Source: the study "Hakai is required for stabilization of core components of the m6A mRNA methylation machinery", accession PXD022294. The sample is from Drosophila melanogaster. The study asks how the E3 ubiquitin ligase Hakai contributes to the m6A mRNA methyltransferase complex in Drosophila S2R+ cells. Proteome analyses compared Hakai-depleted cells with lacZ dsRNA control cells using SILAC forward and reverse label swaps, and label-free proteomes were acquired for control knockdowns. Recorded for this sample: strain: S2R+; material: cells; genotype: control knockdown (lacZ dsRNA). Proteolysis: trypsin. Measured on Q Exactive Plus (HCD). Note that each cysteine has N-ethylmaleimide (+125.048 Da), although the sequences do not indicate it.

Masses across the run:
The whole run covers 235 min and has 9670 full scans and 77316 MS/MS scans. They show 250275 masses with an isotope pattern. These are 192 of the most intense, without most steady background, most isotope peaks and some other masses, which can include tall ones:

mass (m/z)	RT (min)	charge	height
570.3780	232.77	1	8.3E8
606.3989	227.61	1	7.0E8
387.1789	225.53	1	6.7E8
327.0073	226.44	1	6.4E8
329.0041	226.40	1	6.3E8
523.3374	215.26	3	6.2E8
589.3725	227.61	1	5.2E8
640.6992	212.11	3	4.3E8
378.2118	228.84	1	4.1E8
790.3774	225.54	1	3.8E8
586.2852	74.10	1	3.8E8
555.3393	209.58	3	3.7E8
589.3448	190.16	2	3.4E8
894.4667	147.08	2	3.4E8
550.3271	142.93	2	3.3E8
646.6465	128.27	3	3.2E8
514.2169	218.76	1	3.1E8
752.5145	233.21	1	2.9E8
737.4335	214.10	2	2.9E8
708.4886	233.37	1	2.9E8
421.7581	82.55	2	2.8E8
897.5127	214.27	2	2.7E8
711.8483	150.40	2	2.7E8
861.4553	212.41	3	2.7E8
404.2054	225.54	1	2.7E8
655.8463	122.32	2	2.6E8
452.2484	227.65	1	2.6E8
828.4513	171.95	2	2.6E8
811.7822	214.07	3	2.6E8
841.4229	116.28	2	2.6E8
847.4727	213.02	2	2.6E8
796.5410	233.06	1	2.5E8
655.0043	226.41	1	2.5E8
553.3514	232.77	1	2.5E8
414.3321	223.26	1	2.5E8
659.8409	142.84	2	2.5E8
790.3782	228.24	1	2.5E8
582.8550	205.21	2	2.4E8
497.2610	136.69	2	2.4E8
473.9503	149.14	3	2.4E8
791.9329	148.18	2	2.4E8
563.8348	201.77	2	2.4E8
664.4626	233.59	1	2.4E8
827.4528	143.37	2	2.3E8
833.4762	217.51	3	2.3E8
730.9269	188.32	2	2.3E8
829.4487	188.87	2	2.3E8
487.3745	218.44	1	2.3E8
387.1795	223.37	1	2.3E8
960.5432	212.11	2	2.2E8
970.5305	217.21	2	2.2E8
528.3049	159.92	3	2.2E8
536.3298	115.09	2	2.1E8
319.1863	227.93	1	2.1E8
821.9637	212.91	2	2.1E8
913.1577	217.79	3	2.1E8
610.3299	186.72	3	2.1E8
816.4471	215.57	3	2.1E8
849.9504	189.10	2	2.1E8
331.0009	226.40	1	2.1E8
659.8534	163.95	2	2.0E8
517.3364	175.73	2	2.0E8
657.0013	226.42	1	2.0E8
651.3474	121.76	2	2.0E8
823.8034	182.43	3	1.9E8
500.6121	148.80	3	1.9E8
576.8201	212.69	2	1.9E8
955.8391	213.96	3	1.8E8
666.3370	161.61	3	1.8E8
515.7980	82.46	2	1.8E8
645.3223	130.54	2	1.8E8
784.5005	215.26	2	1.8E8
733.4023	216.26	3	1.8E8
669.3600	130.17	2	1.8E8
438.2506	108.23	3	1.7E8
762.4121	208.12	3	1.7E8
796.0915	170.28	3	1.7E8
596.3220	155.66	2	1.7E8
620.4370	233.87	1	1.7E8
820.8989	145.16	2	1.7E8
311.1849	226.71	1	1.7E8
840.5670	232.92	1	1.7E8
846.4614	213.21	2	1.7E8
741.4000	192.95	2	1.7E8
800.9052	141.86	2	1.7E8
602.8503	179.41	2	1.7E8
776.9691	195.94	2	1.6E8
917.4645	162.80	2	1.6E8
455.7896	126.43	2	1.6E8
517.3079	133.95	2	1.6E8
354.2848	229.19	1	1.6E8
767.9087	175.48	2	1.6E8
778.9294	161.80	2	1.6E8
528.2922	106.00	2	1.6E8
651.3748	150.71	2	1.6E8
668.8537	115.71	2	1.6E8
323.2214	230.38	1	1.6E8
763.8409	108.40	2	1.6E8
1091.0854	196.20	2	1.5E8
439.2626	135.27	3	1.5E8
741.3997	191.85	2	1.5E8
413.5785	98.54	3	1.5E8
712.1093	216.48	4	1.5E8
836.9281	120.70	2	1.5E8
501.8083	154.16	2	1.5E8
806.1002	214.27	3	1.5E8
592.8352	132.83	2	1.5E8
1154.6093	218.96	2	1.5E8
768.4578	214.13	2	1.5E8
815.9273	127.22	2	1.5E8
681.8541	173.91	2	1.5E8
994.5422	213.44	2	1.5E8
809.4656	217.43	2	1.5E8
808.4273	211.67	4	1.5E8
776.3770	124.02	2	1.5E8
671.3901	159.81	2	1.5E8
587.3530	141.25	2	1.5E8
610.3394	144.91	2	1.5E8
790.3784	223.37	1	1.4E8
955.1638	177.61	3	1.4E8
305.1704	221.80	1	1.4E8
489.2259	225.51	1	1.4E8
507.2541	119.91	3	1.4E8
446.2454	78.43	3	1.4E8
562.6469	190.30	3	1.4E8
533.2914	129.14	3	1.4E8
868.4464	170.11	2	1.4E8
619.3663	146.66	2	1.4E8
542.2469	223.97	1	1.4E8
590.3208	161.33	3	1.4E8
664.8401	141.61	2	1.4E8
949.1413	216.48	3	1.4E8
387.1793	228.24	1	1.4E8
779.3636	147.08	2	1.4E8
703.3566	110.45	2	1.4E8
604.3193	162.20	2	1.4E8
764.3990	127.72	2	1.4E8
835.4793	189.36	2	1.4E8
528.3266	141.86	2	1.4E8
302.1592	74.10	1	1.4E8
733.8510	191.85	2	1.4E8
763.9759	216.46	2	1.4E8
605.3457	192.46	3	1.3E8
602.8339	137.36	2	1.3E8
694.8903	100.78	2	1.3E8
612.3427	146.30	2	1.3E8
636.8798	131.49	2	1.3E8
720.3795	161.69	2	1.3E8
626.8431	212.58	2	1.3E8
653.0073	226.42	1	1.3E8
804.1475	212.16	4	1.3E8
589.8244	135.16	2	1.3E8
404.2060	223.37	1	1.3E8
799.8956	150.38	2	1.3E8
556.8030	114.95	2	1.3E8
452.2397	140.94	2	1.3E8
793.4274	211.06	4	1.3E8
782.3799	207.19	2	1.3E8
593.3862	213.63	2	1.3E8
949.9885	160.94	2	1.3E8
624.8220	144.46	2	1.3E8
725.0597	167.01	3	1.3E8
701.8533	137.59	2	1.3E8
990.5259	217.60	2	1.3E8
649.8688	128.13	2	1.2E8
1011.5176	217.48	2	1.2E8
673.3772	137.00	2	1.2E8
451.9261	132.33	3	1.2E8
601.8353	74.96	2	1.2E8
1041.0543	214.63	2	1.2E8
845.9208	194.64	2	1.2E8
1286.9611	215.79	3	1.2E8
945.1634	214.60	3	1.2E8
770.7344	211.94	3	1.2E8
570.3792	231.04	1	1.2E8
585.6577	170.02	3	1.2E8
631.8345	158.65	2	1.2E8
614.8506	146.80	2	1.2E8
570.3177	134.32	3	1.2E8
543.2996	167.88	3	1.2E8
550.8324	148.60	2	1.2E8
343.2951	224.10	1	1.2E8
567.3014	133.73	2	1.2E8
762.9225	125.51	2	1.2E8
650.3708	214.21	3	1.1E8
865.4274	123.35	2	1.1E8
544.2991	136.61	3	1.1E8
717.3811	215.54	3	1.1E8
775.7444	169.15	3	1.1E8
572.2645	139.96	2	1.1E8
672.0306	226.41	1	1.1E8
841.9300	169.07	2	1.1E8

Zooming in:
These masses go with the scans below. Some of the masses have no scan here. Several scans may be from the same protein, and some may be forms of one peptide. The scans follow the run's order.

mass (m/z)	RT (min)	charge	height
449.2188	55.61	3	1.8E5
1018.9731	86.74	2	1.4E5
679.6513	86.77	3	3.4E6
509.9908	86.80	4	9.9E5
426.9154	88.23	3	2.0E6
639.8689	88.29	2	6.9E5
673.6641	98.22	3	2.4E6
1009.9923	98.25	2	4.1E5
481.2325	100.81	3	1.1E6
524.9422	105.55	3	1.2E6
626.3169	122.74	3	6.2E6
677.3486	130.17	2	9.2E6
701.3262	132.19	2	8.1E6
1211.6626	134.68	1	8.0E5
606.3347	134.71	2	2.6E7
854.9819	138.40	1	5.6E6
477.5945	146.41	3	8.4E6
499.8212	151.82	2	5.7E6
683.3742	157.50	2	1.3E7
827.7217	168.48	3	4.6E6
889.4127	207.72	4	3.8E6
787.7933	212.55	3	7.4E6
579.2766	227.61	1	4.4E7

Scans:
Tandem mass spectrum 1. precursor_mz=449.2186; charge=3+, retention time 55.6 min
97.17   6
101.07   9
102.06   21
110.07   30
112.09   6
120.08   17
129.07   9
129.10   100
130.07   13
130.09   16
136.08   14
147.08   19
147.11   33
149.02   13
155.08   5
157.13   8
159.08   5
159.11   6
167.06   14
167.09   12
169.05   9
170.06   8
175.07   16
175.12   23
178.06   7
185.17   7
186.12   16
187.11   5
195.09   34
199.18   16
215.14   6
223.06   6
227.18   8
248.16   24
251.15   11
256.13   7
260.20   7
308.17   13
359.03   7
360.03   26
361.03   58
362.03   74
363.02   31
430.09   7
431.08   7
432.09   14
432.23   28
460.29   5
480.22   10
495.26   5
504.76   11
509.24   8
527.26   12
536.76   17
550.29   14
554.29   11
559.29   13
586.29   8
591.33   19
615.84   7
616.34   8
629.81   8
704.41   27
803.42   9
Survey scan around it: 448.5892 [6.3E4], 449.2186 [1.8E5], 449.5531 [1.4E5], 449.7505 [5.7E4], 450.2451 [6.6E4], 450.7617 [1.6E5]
ID: SSVLHM(+15.99)M(+15.99)HMIK
Confidence: tentative, 40%
Other contenders: SSVLHM(+15.99)MHM(+15.99)IK [doubtful, 30%]; SSVLHMM(+15.99)HM(+15.99)IK [doubtful, 25%]
Protein: tRNA (32-2'-O)-methyltransferase regulator THADA (THADA, Q9VWB9)
Fragment annotation (top candidate): y1 +K (147.11), y2 +I (260.20), y7++ (480.22), y8++ +L (536.76), y9++ +V (586.29), y10++ +S (629.81), b2 +SS (175.07), y1-H2O (129.10), y1-NH3 (130.09), y8-CH4SO++ (504.76), y9-CH4SO++ (554.29), b3-H2O (256.13), a2 (147.08), immonium H (110.07)

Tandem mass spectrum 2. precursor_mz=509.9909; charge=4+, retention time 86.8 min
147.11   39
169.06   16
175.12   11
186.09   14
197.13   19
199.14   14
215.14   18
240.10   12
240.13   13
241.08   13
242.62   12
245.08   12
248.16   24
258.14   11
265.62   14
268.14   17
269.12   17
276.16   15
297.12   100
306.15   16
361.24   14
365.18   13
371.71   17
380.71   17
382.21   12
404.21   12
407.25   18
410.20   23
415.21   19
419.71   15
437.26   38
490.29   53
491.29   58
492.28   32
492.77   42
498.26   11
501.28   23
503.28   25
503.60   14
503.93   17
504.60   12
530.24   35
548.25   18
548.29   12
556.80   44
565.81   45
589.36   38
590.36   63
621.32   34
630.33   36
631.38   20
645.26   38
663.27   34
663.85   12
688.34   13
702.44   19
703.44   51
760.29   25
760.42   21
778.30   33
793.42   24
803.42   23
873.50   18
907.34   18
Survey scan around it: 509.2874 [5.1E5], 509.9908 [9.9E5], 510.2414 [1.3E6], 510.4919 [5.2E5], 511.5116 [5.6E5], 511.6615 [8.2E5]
ID: ERFDDDEEQLEKVQEK
Confidence: confident, 99%
Protein: ATP-binding cassette sub-family F member 1 (Dmel\CG1703, Q9VYW4)
Fragment annotation: y1 +K (147.11), y2 +E (276.16), y3 +Q (404.21), y4 +V (503.28), y5 +K (631.38), y6 +E (760.42), y6++ (380.71), y7 +L (873.50), y7++ (437.26), y8++ +Q (501.28), y9++ +E (565.81), y10++ +E (630.33), b4 (548.25), b5 +D (663.27), b6 +D (778.30), b7 +E (907.34), y2-H2O (258.14), y6-H2O++ (371.71), y8-H2O++ (492.28), y8-NH3++ (492.77), y9-H2O++ (556.80), y10-H2O++ (621.32), b2-H2O (268.14), b2-NH3 (269.12), b3-H2O (415.21), b4-H2O (530.24), b4-H2O++ (265.62), b5-H2O (645.26), b6-H2O (760.29), int DE (245.08)

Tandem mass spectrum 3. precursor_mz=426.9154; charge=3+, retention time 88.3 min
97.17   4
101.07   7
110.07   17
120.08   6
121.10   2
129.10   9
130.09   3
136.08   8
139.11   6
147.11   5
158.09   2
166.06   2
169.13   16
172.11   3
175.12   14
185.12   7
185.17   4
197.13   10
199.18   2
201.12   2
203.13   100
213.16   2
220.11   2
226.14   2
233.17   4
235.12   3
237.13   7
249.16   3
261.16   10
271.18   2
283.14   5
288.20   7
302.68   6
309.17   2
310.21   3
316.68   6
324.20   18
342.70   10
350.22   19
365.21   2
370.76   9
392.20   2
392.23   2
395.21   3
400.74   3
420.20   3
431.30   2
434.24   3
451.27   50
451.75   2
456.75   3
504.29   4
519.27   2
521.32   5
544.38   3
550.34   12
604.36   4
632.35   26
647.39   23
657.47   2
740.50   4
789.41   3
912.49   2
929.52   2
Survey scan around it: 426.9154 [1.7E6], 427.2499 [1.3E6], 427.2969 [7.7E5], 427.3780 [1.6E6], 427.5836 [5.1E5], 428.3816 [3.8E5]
ID: LVHPGQPVYLR
Confidence: confident, 99%
Protein: tRNA (32-2'-O)-methyltransferase regulator THADA (THADA, Q9VWB9)
Fragment annotation: y1 +R (175.12), y2 +L (288.20), y3 +Y (451.27), y3++ (226.14), y4 +V (550.34), y5 +P (647.39), y5++ (324.20), y8 +PGQ (929.52), b2 +LV (213.16), b3 +H (350.22), b5 +PG (504.29), b6 +Q (632.35), b6++ (316.68), b7++ +P (365.21), y1-NH3 (158.09), y2-NH3 (271.18), y3-NH3 (434.24), y8-NH3 (912.49), y8-NH3++ (456.75), a2 (185.17), a6 (604.36), int PV-CO (169.13), int PV (197.13), int HP (235.12), int VH (237.13), int PGQ (283.14), int HPGQ (420.20), immonium Q (101.07), immonium H (110.07), immonium Y (136.08)

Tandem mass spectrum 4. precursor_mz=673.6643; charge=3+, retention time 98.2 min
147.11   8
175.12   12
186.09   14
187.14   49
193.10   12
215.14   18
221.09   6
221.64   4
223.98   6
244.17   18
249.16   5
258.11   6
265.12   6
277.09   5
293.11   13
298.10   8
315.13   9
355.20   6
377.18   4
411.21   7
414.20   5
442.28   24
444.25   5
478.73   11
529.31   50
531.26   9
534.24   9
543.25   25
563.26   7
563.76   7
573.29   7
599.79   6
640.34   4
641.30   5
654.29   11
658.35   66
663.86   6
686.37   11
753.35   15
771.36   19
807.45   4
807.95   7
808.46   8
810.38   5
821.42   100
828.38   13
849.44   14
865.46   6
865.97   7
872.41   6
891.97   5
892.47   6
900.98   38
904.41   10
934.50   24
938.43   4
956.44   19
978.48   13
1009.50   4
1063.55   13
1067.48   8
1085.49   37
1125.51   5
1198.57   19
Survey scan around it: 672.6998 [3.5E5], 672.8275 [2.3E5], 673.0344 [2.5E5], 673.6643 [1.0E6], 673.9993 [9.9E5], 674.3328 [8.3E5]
ID: EQREEVGQELYESPAVR
Confidence: confident, 99%
Protein: tRNA (32-2'-O)-methyltransferase regulator THADA (THADA, Q9VWB9)
Fragment annotation: y1 +R (175.12), y4 +PAV (442.28), y4++ (221.64), y5 +S (529.31), y6 +E (658.35), y7 +Y (821.42), y7++ (411.21), y8 +L (934.50), y9 +E (1063.55), b2 +EQ (258.11), b4 +RE (543.25), b6 +EV (771.36), b7 +G (828.38), b8 +Q (956.44), b8++ (478.73), b9 +E (1085.49), b10 +L (1198.57), b10++ (599.79), y6-H2O (640.34), b5-H2O (654.29), b6-H2O (753.35), b6-H2O++ (377.18), b7-H2O (810.38), b8-H2O (938.43), b9-H2O (1067.48), b9-H2O++ (534.24), int GQ (186.09), int YE-CO (265.12), int YE (293.11), int GQE (315.13), int SPAV (355.20)

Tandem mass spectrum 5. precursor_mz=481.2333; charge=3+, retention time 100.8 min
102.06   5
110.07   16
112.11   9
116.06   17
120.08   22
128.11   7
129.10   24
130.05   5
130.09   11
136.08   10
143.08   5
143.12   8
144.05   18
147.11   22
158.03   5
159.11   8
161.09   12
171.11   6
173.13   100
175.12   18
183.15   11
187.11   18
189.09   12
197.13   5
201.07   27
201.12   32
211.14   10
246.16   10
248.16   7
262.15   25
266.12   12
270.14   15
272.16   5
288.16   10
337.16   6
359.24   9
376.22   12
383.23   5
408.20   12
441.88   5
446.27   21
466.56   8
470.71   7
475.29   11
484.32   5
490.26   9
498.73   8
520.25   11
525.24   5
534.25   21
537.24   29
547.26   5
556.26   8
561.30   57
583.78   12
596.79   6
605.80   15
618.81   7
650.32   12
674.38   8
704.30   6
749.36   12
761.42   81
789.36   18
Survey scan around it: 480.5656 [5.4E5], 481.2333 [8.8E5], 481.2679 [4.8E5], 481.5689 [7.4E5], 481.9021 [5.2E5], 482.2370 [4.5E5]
ID: HQAAELCDSLAR selected as M+3
Confidence: confident, 99%
Protein: tRNA (32-2'-O)-methyltransferase regulator THADA (THADA, Q9VWB9)
Fragment annotation: y1 +R (175.12), y2 +A (246.16), y3 +L (359.24), y4 +S (446.27), y5 +D (561.30), y6 +C (789.36), b2 +HQ (266.12), b3 +A (337.16), b4 +A (408.20), b5 +E (537.24), b6 +L (650.32), int SLA (272.16), immonium E (102.06), immonium H (110.07)

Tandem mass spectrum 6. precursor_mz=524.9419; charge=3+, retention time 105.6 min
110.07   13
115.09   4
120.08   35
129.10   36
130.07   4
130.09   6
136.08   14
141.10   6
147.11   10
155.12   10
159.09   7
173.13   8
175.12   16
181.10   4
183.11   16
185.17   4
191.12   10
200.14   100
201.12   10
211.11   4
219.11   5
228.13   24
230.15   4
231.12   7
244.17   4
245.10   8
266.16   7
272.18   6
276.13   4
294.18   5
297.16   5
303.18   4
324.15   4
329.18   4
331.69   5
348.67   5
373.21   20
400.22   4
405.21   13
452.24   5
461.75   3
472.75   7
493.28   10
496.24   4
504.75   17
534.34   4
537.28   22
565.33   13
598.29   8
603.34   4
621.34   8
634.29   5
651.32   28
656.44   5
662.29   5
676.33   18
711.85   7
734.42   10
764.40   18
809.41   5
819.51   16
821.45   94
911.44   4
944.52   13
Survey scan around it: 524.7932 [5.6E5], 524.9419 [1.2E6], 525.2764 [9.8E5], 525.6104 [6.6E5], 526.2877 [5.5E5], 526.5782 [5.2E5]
ID: KHWLPM(+15.99)LNYAQR
Confidence: confident, 99%
Protein: tRNA (32-2'-O)-methyltransferase regulator THADA (THADA, Q9VWB9)
Fragment annotation: y1 +R (175.12), y2 +Q (303.18), y4 +YA (537.28), y5 +N (651.32), y6 +L (764.40), y7 +M(+15.99) (911.44), y8++ +P (504.75), b2 +KH (266.16), b3 +W (452.24), b4 +L (565.33), b5++ +P (331.69), b6 +M(+15.99) (809.41), b6++ (405.21), b7++ +L (461.75), y5-NH3 (634.29), y8-CH4SO++ (472.75), y8-NH3++ (496.24), immonium H (110.07), immonium Y (136.08), immonium W (159.09)
Likely co-fragmented peptide: NISLQAQFK/2 at m/z 524.79, with y1 (147.11), b2 (228.13), y2 (294.18), y4 (493.28), y5 (621.34), y6 (734.42), y7 (821.45)

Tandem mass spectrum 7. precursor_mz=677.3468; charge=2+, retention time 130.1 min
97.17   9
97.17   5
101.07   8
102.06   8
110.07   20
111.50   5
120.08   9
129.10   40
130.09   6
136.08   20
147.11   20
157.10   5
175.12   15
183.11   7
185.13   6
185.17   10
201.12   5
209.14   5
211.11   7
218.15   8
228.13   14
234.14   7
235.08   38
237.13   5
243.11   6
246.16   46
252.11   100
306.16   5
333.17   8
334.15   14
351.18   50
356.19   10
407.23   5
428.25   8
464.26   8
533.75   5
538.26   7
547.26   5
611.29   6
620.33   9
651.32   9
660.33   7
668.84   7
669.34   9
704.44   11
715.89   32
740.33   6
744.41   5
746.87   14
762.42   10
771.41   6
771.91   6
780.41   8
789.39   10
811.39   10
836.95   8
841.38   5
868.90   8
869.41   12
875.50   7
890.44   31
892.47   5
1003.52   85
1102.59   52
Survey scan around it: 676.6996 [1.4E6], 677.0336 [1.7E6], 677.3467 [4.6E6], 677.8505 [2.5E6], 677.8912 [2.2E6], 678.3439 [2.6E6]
ID: NHVLTELWDAR
Confidence: confident, 99%
Protein: tRNA (32-2'-O)-methyltransferase regulator THADA (THADA, Q9VWB9)
Fragment annotation: y1 +R (175.12), y2 +A (246.16), y4 +WD (547.26), y6 +EL (789.39), y7 +T (890.44), y8 +L (1003.52), y9 +V (1102.59), y10++ +H (620.33), b2 +NH (252.11), b3 +V (351.18), b4 +L (464.26), b2-NH3 (235.08), b3-H2O (333.17), b3-NH3 (334.15), precursor-NH3++ (668.84), int HV-CO (209.14), int HV (237.13), immonium E (102.06), immonium H (110.07), precursor-NH3++ iso1 (669.34)

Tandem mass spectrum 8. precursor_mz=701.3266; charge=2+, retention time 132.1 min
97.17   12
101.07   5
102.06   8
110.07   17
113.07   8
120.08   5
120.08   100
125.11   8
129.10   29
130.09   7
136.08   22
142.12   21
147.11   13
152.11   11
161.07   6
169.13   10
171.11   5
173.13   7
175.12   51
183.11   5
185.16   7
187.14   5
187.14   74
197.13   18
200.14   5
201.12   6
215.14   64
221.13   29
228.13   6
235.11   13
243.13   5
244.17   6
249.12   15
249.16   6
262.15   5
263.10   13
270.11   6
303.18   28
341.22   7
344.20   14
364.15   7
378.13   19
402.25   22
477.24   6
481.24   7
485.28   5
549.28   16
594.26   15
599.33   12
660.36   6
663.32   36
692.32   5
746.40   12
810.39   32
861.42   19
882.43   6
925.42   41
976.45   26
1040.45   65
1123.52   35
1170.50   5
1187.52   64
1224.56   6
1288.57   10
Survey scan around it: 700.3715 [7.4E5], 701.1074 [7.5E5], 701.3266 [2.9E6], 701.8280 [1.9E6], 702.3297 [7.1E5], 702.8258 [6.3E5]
ID: LTFDDFNM(+15.99)VQR
Confidence: confident, 99%
Protein: tRNA (32-2'-O)-methyltransferase regulator THADA (THADA, Q9VWB9)
Fragment annotation: y1 +R (175.12), y2 +Q (303.18), y3 +V (402.25), y4 +M(+15.99) (549.28), y5 +N (663.32), y6 +F (810.39), y7 +D (925.42), y8 +D (1040.45), y9 +F (1187.52), y9++ (594.26), y10 +T (1288.57), b2 +LT (215.14), b4 +FD (477.24), y4-CH4SO (485.28), y5-CH4SO (599.33), y6-CH4SO (746.40), y7-CH4SO (861.42), y8-CH4SO (976.45), y9-CH4SO (1123.52), y9-NH3 (1170.50), y10-CH4SO (1224.56), b2-H2O (197.13), b3-H2O (344.20), a2 (187.14), precursor-H2O++ (692.32), int VQ-CO (200.14), int TF-CO (221.13), int VQ (228.13), int FD-CO (235.11), int TF (249.12), int FD (263.10), int TFD (364.15), int FDD (378.13), immonium Q (101.07), immonium F (120.08)

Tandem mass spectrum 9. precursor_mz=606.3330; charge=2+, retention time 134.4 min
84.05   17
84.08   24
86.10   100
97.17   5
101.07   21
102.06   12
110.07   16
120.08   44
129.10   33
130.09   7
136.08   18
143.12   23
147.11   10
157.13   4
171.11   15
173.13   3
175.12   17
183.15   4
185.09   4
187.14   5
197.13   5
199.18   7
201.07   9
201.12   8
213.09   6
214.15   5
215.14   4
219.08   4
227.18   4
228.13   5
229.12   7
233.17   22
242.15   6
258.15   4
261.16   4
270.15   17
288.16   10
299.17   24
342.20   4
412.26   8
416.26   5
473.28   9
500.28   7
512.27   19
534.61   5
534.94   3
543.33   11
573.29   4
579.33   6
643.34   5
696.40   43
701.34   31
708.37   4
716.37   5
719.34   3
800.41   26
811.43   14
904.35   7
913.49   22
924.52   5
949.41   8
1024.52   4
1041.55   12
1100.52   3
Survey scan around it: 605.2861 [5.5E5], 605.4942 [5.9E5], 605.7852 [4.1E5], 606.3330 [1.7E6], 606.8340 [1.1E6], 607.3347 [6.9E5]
ID: AVQLVCGAGLR
Confidence: confident, 99%
Protein: tRNA (32-2'-O)-methyltransferase regulator THADA (THADA, Q9VWB9)
Fragment annotation: y1 +R (175.12), y4 +AGL (416.26), y5 +G (473.28), y6 +C (701.34), y7 +V (800.41), y8 +L (913.49), y9 +Q (1041.55), b2 +AV (171.11), b3 +Q (299.17), b4 +L (412.26), y9-NH3 (1024.52), a2 (143.12), int AGL (242.15), immonium Q-NH3 (84.05), immonium L/I (86.10), immonium Q (101.07)
Likely co-fragmented peptide: SSLLDPVPEVR/2 at m/z 606.33, with b3 (288.16), y4 (500.28), y6 (696.40), y7 (811.43), y8 (924.52)

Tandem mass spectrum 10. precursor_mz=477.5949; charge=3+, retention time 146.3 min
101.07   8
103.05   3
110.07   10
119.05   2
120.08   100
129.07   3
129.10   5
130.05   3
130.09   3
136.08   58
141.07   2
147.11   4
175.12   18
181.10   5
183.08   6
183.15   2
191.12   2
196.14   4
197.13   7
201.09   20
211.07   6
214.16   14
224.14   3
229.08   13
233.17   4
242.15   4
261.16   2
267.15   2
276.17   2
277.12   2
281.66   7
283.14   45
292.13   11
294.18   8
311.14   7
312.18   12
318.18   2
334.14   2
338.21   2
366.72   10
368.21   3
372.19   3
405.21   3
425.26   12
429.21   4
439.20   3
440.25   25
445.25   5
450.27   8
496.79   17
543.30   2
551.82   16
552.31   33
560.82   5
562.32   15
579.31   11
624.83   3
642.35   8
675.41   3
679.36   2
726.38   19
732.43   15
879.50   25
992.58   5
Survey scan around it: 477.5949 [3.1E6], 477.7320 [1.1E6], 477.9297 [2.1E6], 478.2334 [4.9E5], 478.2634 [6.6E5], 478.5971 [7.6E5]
ID: FYQIFGLHLHR
Confidence: confident, 99%
Protein: tRNA (32-2'-O)-methyltransferase regulator THADA (THADA, Q9VWB9)
Fragment annotation: y1 +R (175.12), y2 +H (312.18), y3 +L (425.26), y4 +H (562.32), y4++ (281.66), y5 +L (675.41), y5++ (338.21), y6 +G (732.43), y6++ (366.72), y7 +F (879.50), y7++ (440.25), y8 +I (992.58), y8++ (496.79), y9++ +Q (560.82), y10++ +Y (642.35), b2 +FY (311.14), b3 +Q (439.20), y9-NH3++ (552.31), a2 (283.14), int QI-CO (214.16), int IF-CO (233.17), int QI (242.15), int IF (261.16), int YQ (292.13), int IFG (318.18), int YQI (405.21), immonium Q (101.07), immonium H (110.07), immonium F (120.08), immonium Y (136.08)

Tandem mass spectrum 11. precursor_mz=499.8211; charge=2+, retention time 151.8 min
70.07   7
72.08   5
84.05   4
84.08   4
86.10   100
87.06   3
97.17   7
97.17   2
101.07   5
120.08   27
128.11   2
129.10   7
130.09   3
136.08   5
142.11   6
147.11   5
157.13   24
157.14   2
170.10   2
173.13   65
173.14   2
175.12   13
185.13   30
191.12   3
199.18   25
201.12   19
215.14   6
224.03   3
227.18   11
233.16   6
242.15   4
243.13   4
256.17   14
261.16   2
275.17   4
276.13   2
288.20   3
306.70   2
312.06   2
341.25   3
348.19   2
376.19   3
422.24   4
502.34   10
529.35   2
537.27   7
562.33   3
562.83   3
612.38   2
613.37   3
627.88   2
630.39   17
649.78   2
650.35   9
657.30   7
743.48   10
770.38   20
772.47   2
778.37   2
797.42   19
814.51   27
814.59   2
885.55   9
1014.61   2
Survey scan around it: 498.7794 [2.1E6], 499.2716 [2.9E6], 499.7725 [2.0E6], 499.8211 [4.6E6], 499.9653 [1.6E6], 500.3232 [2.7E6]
ID: LAALQTLLR
Confidence: confident, 99%
Protein: tRNA (32-2'-O)-methyltransferase regulator THADA (THADA, Q9VWB9)
Fragment annotation: y1 +R (175.12), y2 +L (288.20), y4 +TL (502.34), y5 +Q (630.39), y6 +L (743.48), y7 +A (814.51), y8 +A (885.55), b2 +LA (185.13), b3 +A (256.17), y5-H2O (612.38), y5-NH3 (613.37), y5-H2O++ (306.70), a2 (157.13), int LL-CO (199.18), int TL (215.14), int LL (227.18), int LQ (242.15), immonium Q-NH3 (84.05), immonium L/I (86.10), immonium Q (101.07)
Likely co-fragmented peptide: SLFLDFQK/2 at m/z 499.27, with y1 (147.11), b2 (201.12), y2 (275.17), b3 (348.19), y3 (422.24), y4 (537.27), y5 (650.35), y6 (797.42)

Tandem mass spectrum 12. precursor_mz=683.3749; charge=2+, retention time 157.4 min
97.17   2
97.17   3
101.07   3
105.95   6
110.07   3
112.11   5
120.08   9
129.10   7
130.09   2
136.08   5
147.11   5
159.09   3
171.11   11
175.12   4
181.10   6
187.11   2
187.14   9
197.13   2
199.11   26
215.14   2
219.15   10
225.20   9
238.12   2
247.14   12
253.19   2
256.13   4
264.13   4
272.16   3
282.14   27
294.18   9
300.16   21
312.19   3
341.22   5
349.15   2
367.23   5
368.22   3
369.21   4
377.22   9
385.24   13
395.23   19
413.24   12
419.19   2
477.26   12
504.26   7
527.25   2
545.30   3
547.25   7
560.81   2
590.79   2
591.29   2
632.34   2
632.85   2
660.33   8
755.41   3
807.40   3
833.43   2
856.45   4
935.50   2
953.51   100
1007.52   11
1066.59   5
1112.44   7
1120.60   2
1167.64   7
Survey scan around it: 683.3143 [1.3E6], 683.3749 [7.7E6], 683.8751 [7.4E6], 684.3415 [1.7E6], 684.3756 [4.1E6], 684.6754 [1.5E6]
ID: TPTIPTGYQIFK
Confidence: confident, 99%
Protein: tRNA (32-2'-O)-methyltransferase regulator THADA (THADA, Q9VWB9)
Fragment annotation: y1 +K (147.11), y2 +F (294.18), y6 (755.41), y7 +T (856.45), y8 +P (953.51), y8++ (477.26), y9 +I (1066.59), y10 +T (1167.64), y11++ +P (632.85), b2 +TP (199.11), b3 +T (300.16), b4 +I (413.24), y1-H2O (129.10), y1-NH3 (130.09), y8-H2O (935.50), b2-H2O (181.10), b3-H2O (282.14), b4-H2O (395.23), a2 (171.11), a3 (272.16), a4 (385.24), int TI-CO (187.14), int TI-H2O (197.13), int TI (215.14), int PTG-H2O (238.12), int PTG (256.13), int PTI (312.19), int GYQ (349.15), int IPTG (369.21), int PTGY (419.19), int PTGYQ (547.25), int PTGYQI (660.33), immonium Q (101.07), immonium F (120.08), immonium Y (136.08)

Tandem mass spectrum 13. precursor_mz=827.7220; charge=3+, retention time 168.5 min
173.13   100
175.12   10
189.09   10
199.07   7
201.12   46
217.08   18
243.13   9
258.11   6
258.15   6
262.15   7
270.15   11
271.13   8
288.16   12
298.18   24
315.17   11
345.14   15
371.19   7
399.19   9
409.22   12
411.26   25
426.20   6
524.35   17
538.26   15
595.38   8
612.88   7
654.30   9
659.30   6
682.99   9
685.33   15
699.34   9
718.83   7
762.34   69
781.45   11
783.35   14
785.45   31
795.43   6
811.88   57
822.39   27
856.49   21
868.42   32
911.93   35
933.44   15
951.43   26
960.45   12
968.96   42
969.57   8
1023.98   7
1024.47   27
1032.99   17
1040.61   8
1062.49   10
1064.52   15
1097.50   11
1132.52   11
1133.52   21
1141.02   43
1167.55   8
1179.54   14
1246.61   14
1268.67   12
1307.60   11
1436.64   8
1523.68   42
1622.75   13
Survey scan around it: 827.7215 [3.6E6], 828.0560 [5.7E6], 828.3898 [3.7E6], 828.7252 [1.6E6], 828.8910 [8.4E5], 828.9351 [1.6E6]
ID: SLSEQNSLVSEQDIEHFEFSR
Confidence: confident, 99%
Protein: tRNA (32-2'-O)-methyltransferase regulator THADA (THADA, Q9VWB9)
Fragment annotation: y1 +R (175.12), y2 +S (262.15), y3 +F (409.22), y4 +E (538.26), y5 +F (685.33), y6 +H (822.39), y7 +E (951.43), y8 +I (1064.52), y9 +D (1179.54), y10 +Q (1307.60), y10++ (654.30), y11 +E (1436.64), y11++ (718.83), y12 +S (1523.68), y12++ (762.34), y13 +V (1622.75), y13++ (811.88), y14++ +L (868.42), y15++ +S (911.93), y16++ +N (968.96), y17++ +Q (1032.99), y18++ +E (1097.50), y19++ +S (1141.02), b2 +SL (201.12), b3 +S (288.16), b6 +EQN (659.30), y16-NH3++ (960.45), y17-H2O++ (1023.98), y17-NH3++ (1024.47), y19-NH3++ (1132.52), b3-H2O (270.15), b4-H2O (399.19), a2 (173.13), int SE-CO (189.09), int SE-H2O (199.07), int SE (217.08), int IE (243.13), int EQ (258.11), int NSL (315.17), int SEQ (345.14)
Likely co-fragmented peptide: SGIQCALAPLTTTPR/2 at m/z 827.43, with b3 (258.15), y7 (785.45), y8 (856.49), y9 (969.57), y10 (1040.61), y11 (1268.67)

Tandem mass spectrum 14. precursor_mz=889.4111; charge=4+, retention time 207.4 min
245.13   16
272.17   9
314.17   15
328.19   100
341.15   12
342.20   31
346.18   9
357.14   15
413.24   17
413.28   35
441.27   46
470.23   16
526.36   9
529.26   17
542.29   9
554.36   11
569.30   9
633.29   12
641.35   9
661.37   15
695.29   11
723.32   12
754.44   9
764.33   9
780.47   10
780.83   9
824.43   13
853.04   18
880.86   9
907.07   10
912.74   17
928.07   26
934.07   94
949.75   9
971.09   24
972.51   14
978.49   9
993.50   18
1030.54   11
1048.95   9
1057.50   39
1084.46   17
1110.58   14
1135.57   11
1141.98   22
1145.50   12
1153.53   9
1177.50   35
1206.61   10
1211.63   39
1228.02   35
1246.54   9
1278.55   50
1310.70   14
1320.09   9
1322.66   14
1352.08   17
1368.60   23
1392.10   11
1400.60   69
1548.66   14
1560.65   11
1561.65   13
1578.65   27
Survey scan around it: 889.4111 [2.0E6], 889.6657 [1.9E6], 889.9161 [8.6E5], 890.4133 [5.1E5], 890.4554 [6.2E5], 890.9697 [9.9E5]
ID: LVDIIAEPFTTADAM(+15.99)ELFDKQENNHYCER selected as M+1
Confidence: confident, 99%
Protein: tRNA (32-2'-O)-methyltransferase regulator THADA (THADA, Q9VWB9)
Fragment annotation: y4 (695.29), y10++ (723.32), y11 +D (1560.65), y11++ (780.83), y15++ (1048.95), y16++ +A (1084.46), y17++ +D (1141.98), y18++ +A (1177.50), y19++ +T (1228.02), y20++ +T (1278.55), y21++ +F (1352.08), y22++ +P (1400.60), y22+++ (934.07), b3 +LVD (328.19), b4 +I (441.27), b5 +I (554.36), b7 +AE (754.44), y18-CH4SO++ (1145.50), y20-CH4SO++ (1246.54), y21-CH4SO++ (1320.09), y22-CH4SO++ (1368.60), y22-NH3++ (1392.10), y25-NH3++ (1548.66), a4 (413.28), a5 (526.36), int PF (245.13), int IAE (314.17), int DII (342.20), int PFT (346.18), int DIIA (413.24), int PFTTAD (633.29), y11 iso1 (1561.65)

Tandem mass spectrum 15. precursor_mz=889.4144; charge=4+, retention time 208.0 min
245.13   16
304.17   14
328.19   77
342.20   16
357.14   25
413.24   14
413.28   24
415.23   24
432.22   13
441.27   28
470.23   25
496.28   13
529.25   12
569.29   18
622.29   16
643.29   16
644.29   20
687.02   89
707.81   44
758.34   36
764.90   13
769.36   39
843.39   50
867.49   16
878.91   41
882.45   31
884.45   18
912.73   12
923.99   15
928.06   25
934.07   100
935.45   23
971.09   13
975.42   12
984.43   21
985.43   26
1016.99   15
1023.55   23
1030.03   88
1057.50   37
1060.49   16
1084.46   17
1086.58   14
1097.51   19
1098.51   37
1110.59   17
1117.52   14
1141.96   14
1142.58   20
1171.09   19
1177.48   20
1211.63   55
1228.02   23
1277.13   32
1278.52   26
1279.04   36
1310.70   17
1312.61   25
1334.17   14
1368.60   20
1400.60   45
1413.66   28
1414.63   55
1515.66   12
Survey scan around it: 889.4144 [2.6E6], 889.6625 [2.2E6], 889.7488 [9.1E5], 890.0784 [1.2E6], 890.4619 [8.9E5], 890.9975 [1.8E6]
ID: LVDIIAEPFTTADAM(+15.99)ELFDKQENNHYCER selected as M+1
Confidence: fairly confident, 90%
Protein: tRNA (32-2'-O)-methyltransferase regulator THADA (THADA, Q9VWB9)
Fragment annotation: y14++ (975.42), y16++ +AM(+15.99) (1084.46), y18++ +AD (1177.48), y19++ +T (1228.02), y22++ +PFT (1400.60), y22+++ (934.07), b3 +LVD (328.19), b4 +I (441.27), y22-CH4SO++ (1368.60), a4 (413.28)

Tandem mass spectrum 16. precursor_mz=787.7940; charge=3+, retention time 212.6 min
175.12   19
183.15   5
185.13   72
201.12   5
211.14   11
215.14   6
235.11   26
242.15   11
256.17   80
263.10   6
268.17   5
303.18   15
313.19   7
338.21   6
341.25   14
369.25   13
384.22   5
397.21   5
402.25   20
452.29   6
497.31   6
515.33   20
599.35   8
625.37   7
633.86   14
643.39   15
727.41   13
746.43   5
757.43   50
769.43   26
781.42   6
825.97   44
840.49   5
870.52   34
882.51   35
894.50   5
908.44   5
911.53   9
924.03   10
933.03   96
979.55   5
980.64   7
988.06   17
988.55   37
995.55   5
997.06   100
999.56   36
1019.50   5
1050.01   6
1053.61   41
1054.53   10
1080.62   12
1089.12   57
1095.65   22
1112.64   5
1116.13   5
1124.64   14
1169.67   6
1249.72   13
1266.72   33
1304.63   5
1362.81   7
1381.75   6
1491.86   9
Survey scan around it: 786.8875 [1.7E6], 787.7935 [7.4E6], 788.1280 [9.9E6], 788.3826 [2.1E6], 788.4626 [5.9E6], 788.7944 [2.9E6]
Against scan 11, the neutral mass is about 1362.73 Da heavier. The peaks in common include that scan's b2, b3 and y1.
ID: LAALQTLLRDPGLELNQLVQR
Confidence: confident, 99%
Protein: tRNA (32-2'-O)-methyltransferase regulator THADA (THADA, Q9VWB9)
Fragment annotation: y1 +R (175.12), y2 +Q (303.18), y3 +V (402.25), y4 +L (515.33), y5 +Q (643.39), y6 +N (757.43), y7 +L (870.52), y8 +E (999.56), y9 +L (1112.64), y10 +G (1169.67), y11 +P (1266.72), y11++ (633.86), y12 +D (1381.75), y13++ +R (769.43), y14++ +L (825.97), y15++ +L (882.51), y16++ +T (933.03), y17++ +Q (997.06), y18++ +L (1053.61), y19++ +A (1089.12), y20++ +A (1124.64), b2 +LA (185.13), b3 +A (256.17), b4 +L (369.25), b5 +Q (497.31), b10 (1095.65), b12 +PG (1249.72), b12++ (625.37), b13 +L (1362.81), b14 +E (1491.86), b14++ (746.43), b17++ +LNQ (924.03), y17-H2O++ (988.06), y17-NH3++ (988.55), y19-NH3++ (1080.62), y20-NH3++ (1116.13), a4 (341.25), int TL (215.14), int LQ (242.15), int PGL (268.17), int ALQ (313.19), int AALQ (384.22), int PGLE (397.21)

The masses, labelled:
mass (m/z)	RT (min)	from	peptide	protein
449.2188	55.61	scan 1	SSVLHM(+15.99)M(+15.99)HMIK (site uncertain)	THADA
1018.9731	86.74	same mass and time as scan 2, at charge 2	ERFDDDEEQLEKVQEK	ATP-binding cassette sub-family F member 1 (Q9VYW4)
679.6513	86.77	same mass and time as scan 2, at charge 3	ERFDDDEEQLEKVQEK	ATP-binding cassette sub-family F member 1 (Q9VYW4)
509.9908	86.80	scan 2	ERFDDDEEQLEKVQEK	ATP-binding cassette sub-family F member 1 (Q9VYW4)
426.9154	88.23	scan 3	LVHPGQPVYLR	THADA
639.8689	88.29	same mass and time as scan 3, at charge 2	LVHPGQPVYLR	THADA
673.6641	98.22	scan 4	EQREEVGQELYESPAVR	THADA
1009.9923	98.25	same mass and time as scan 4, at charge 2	EQREEVGQELYESPAVR	THADA
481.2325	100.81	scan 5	HQAAELCDSLAR selected as M+3	THADA
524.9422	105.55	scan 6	KHWLPM(+15.99)LNYAQR	THADA
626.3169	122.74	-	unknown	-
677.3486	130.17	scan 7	NHVLTELWDAR	THADA
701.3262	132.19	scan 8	LTFDDFNM(+15.99)VQR	THADA
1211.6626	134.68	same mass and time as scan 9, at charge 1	AVQLVCGAGLR	THADA
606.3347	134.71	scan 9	AVQLVCGAGLR	THADA
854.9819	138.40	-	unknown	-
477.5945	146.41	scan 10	FYQIFGLHLHR	THADA
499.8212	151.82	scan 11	LAALQTLLR	THADA
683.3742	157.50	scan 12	TPTIPTGYQIFK	THADA
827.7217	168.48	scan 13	SLSEQNSLVSEQDIEHFEFSR	THADA
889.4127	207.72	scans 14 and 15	LVDIIAEPFTTADAM(+15.99)ELFDKQENNHYCER selected as M+1	THADA
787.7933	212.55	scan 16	LAALQTLLRDPGLELNQLVQR	THADA
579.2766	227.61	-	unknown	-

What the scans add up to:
- Scans 1, 3, 4, 5, 6, 7, 8, 9, 10, 11, 12, 13, 14, 15 and 16: 14 peptides of tRNA (32-2'-O)-methyltransferase regulator THADA (THADA, Q9VWB9). These scans cover residues 1383-1393, 1432-1452, 1464-1491, 1506-1526, 1556-1590, 1631-1641, 1676-1726 and 1735-1746 of its 1746 residues.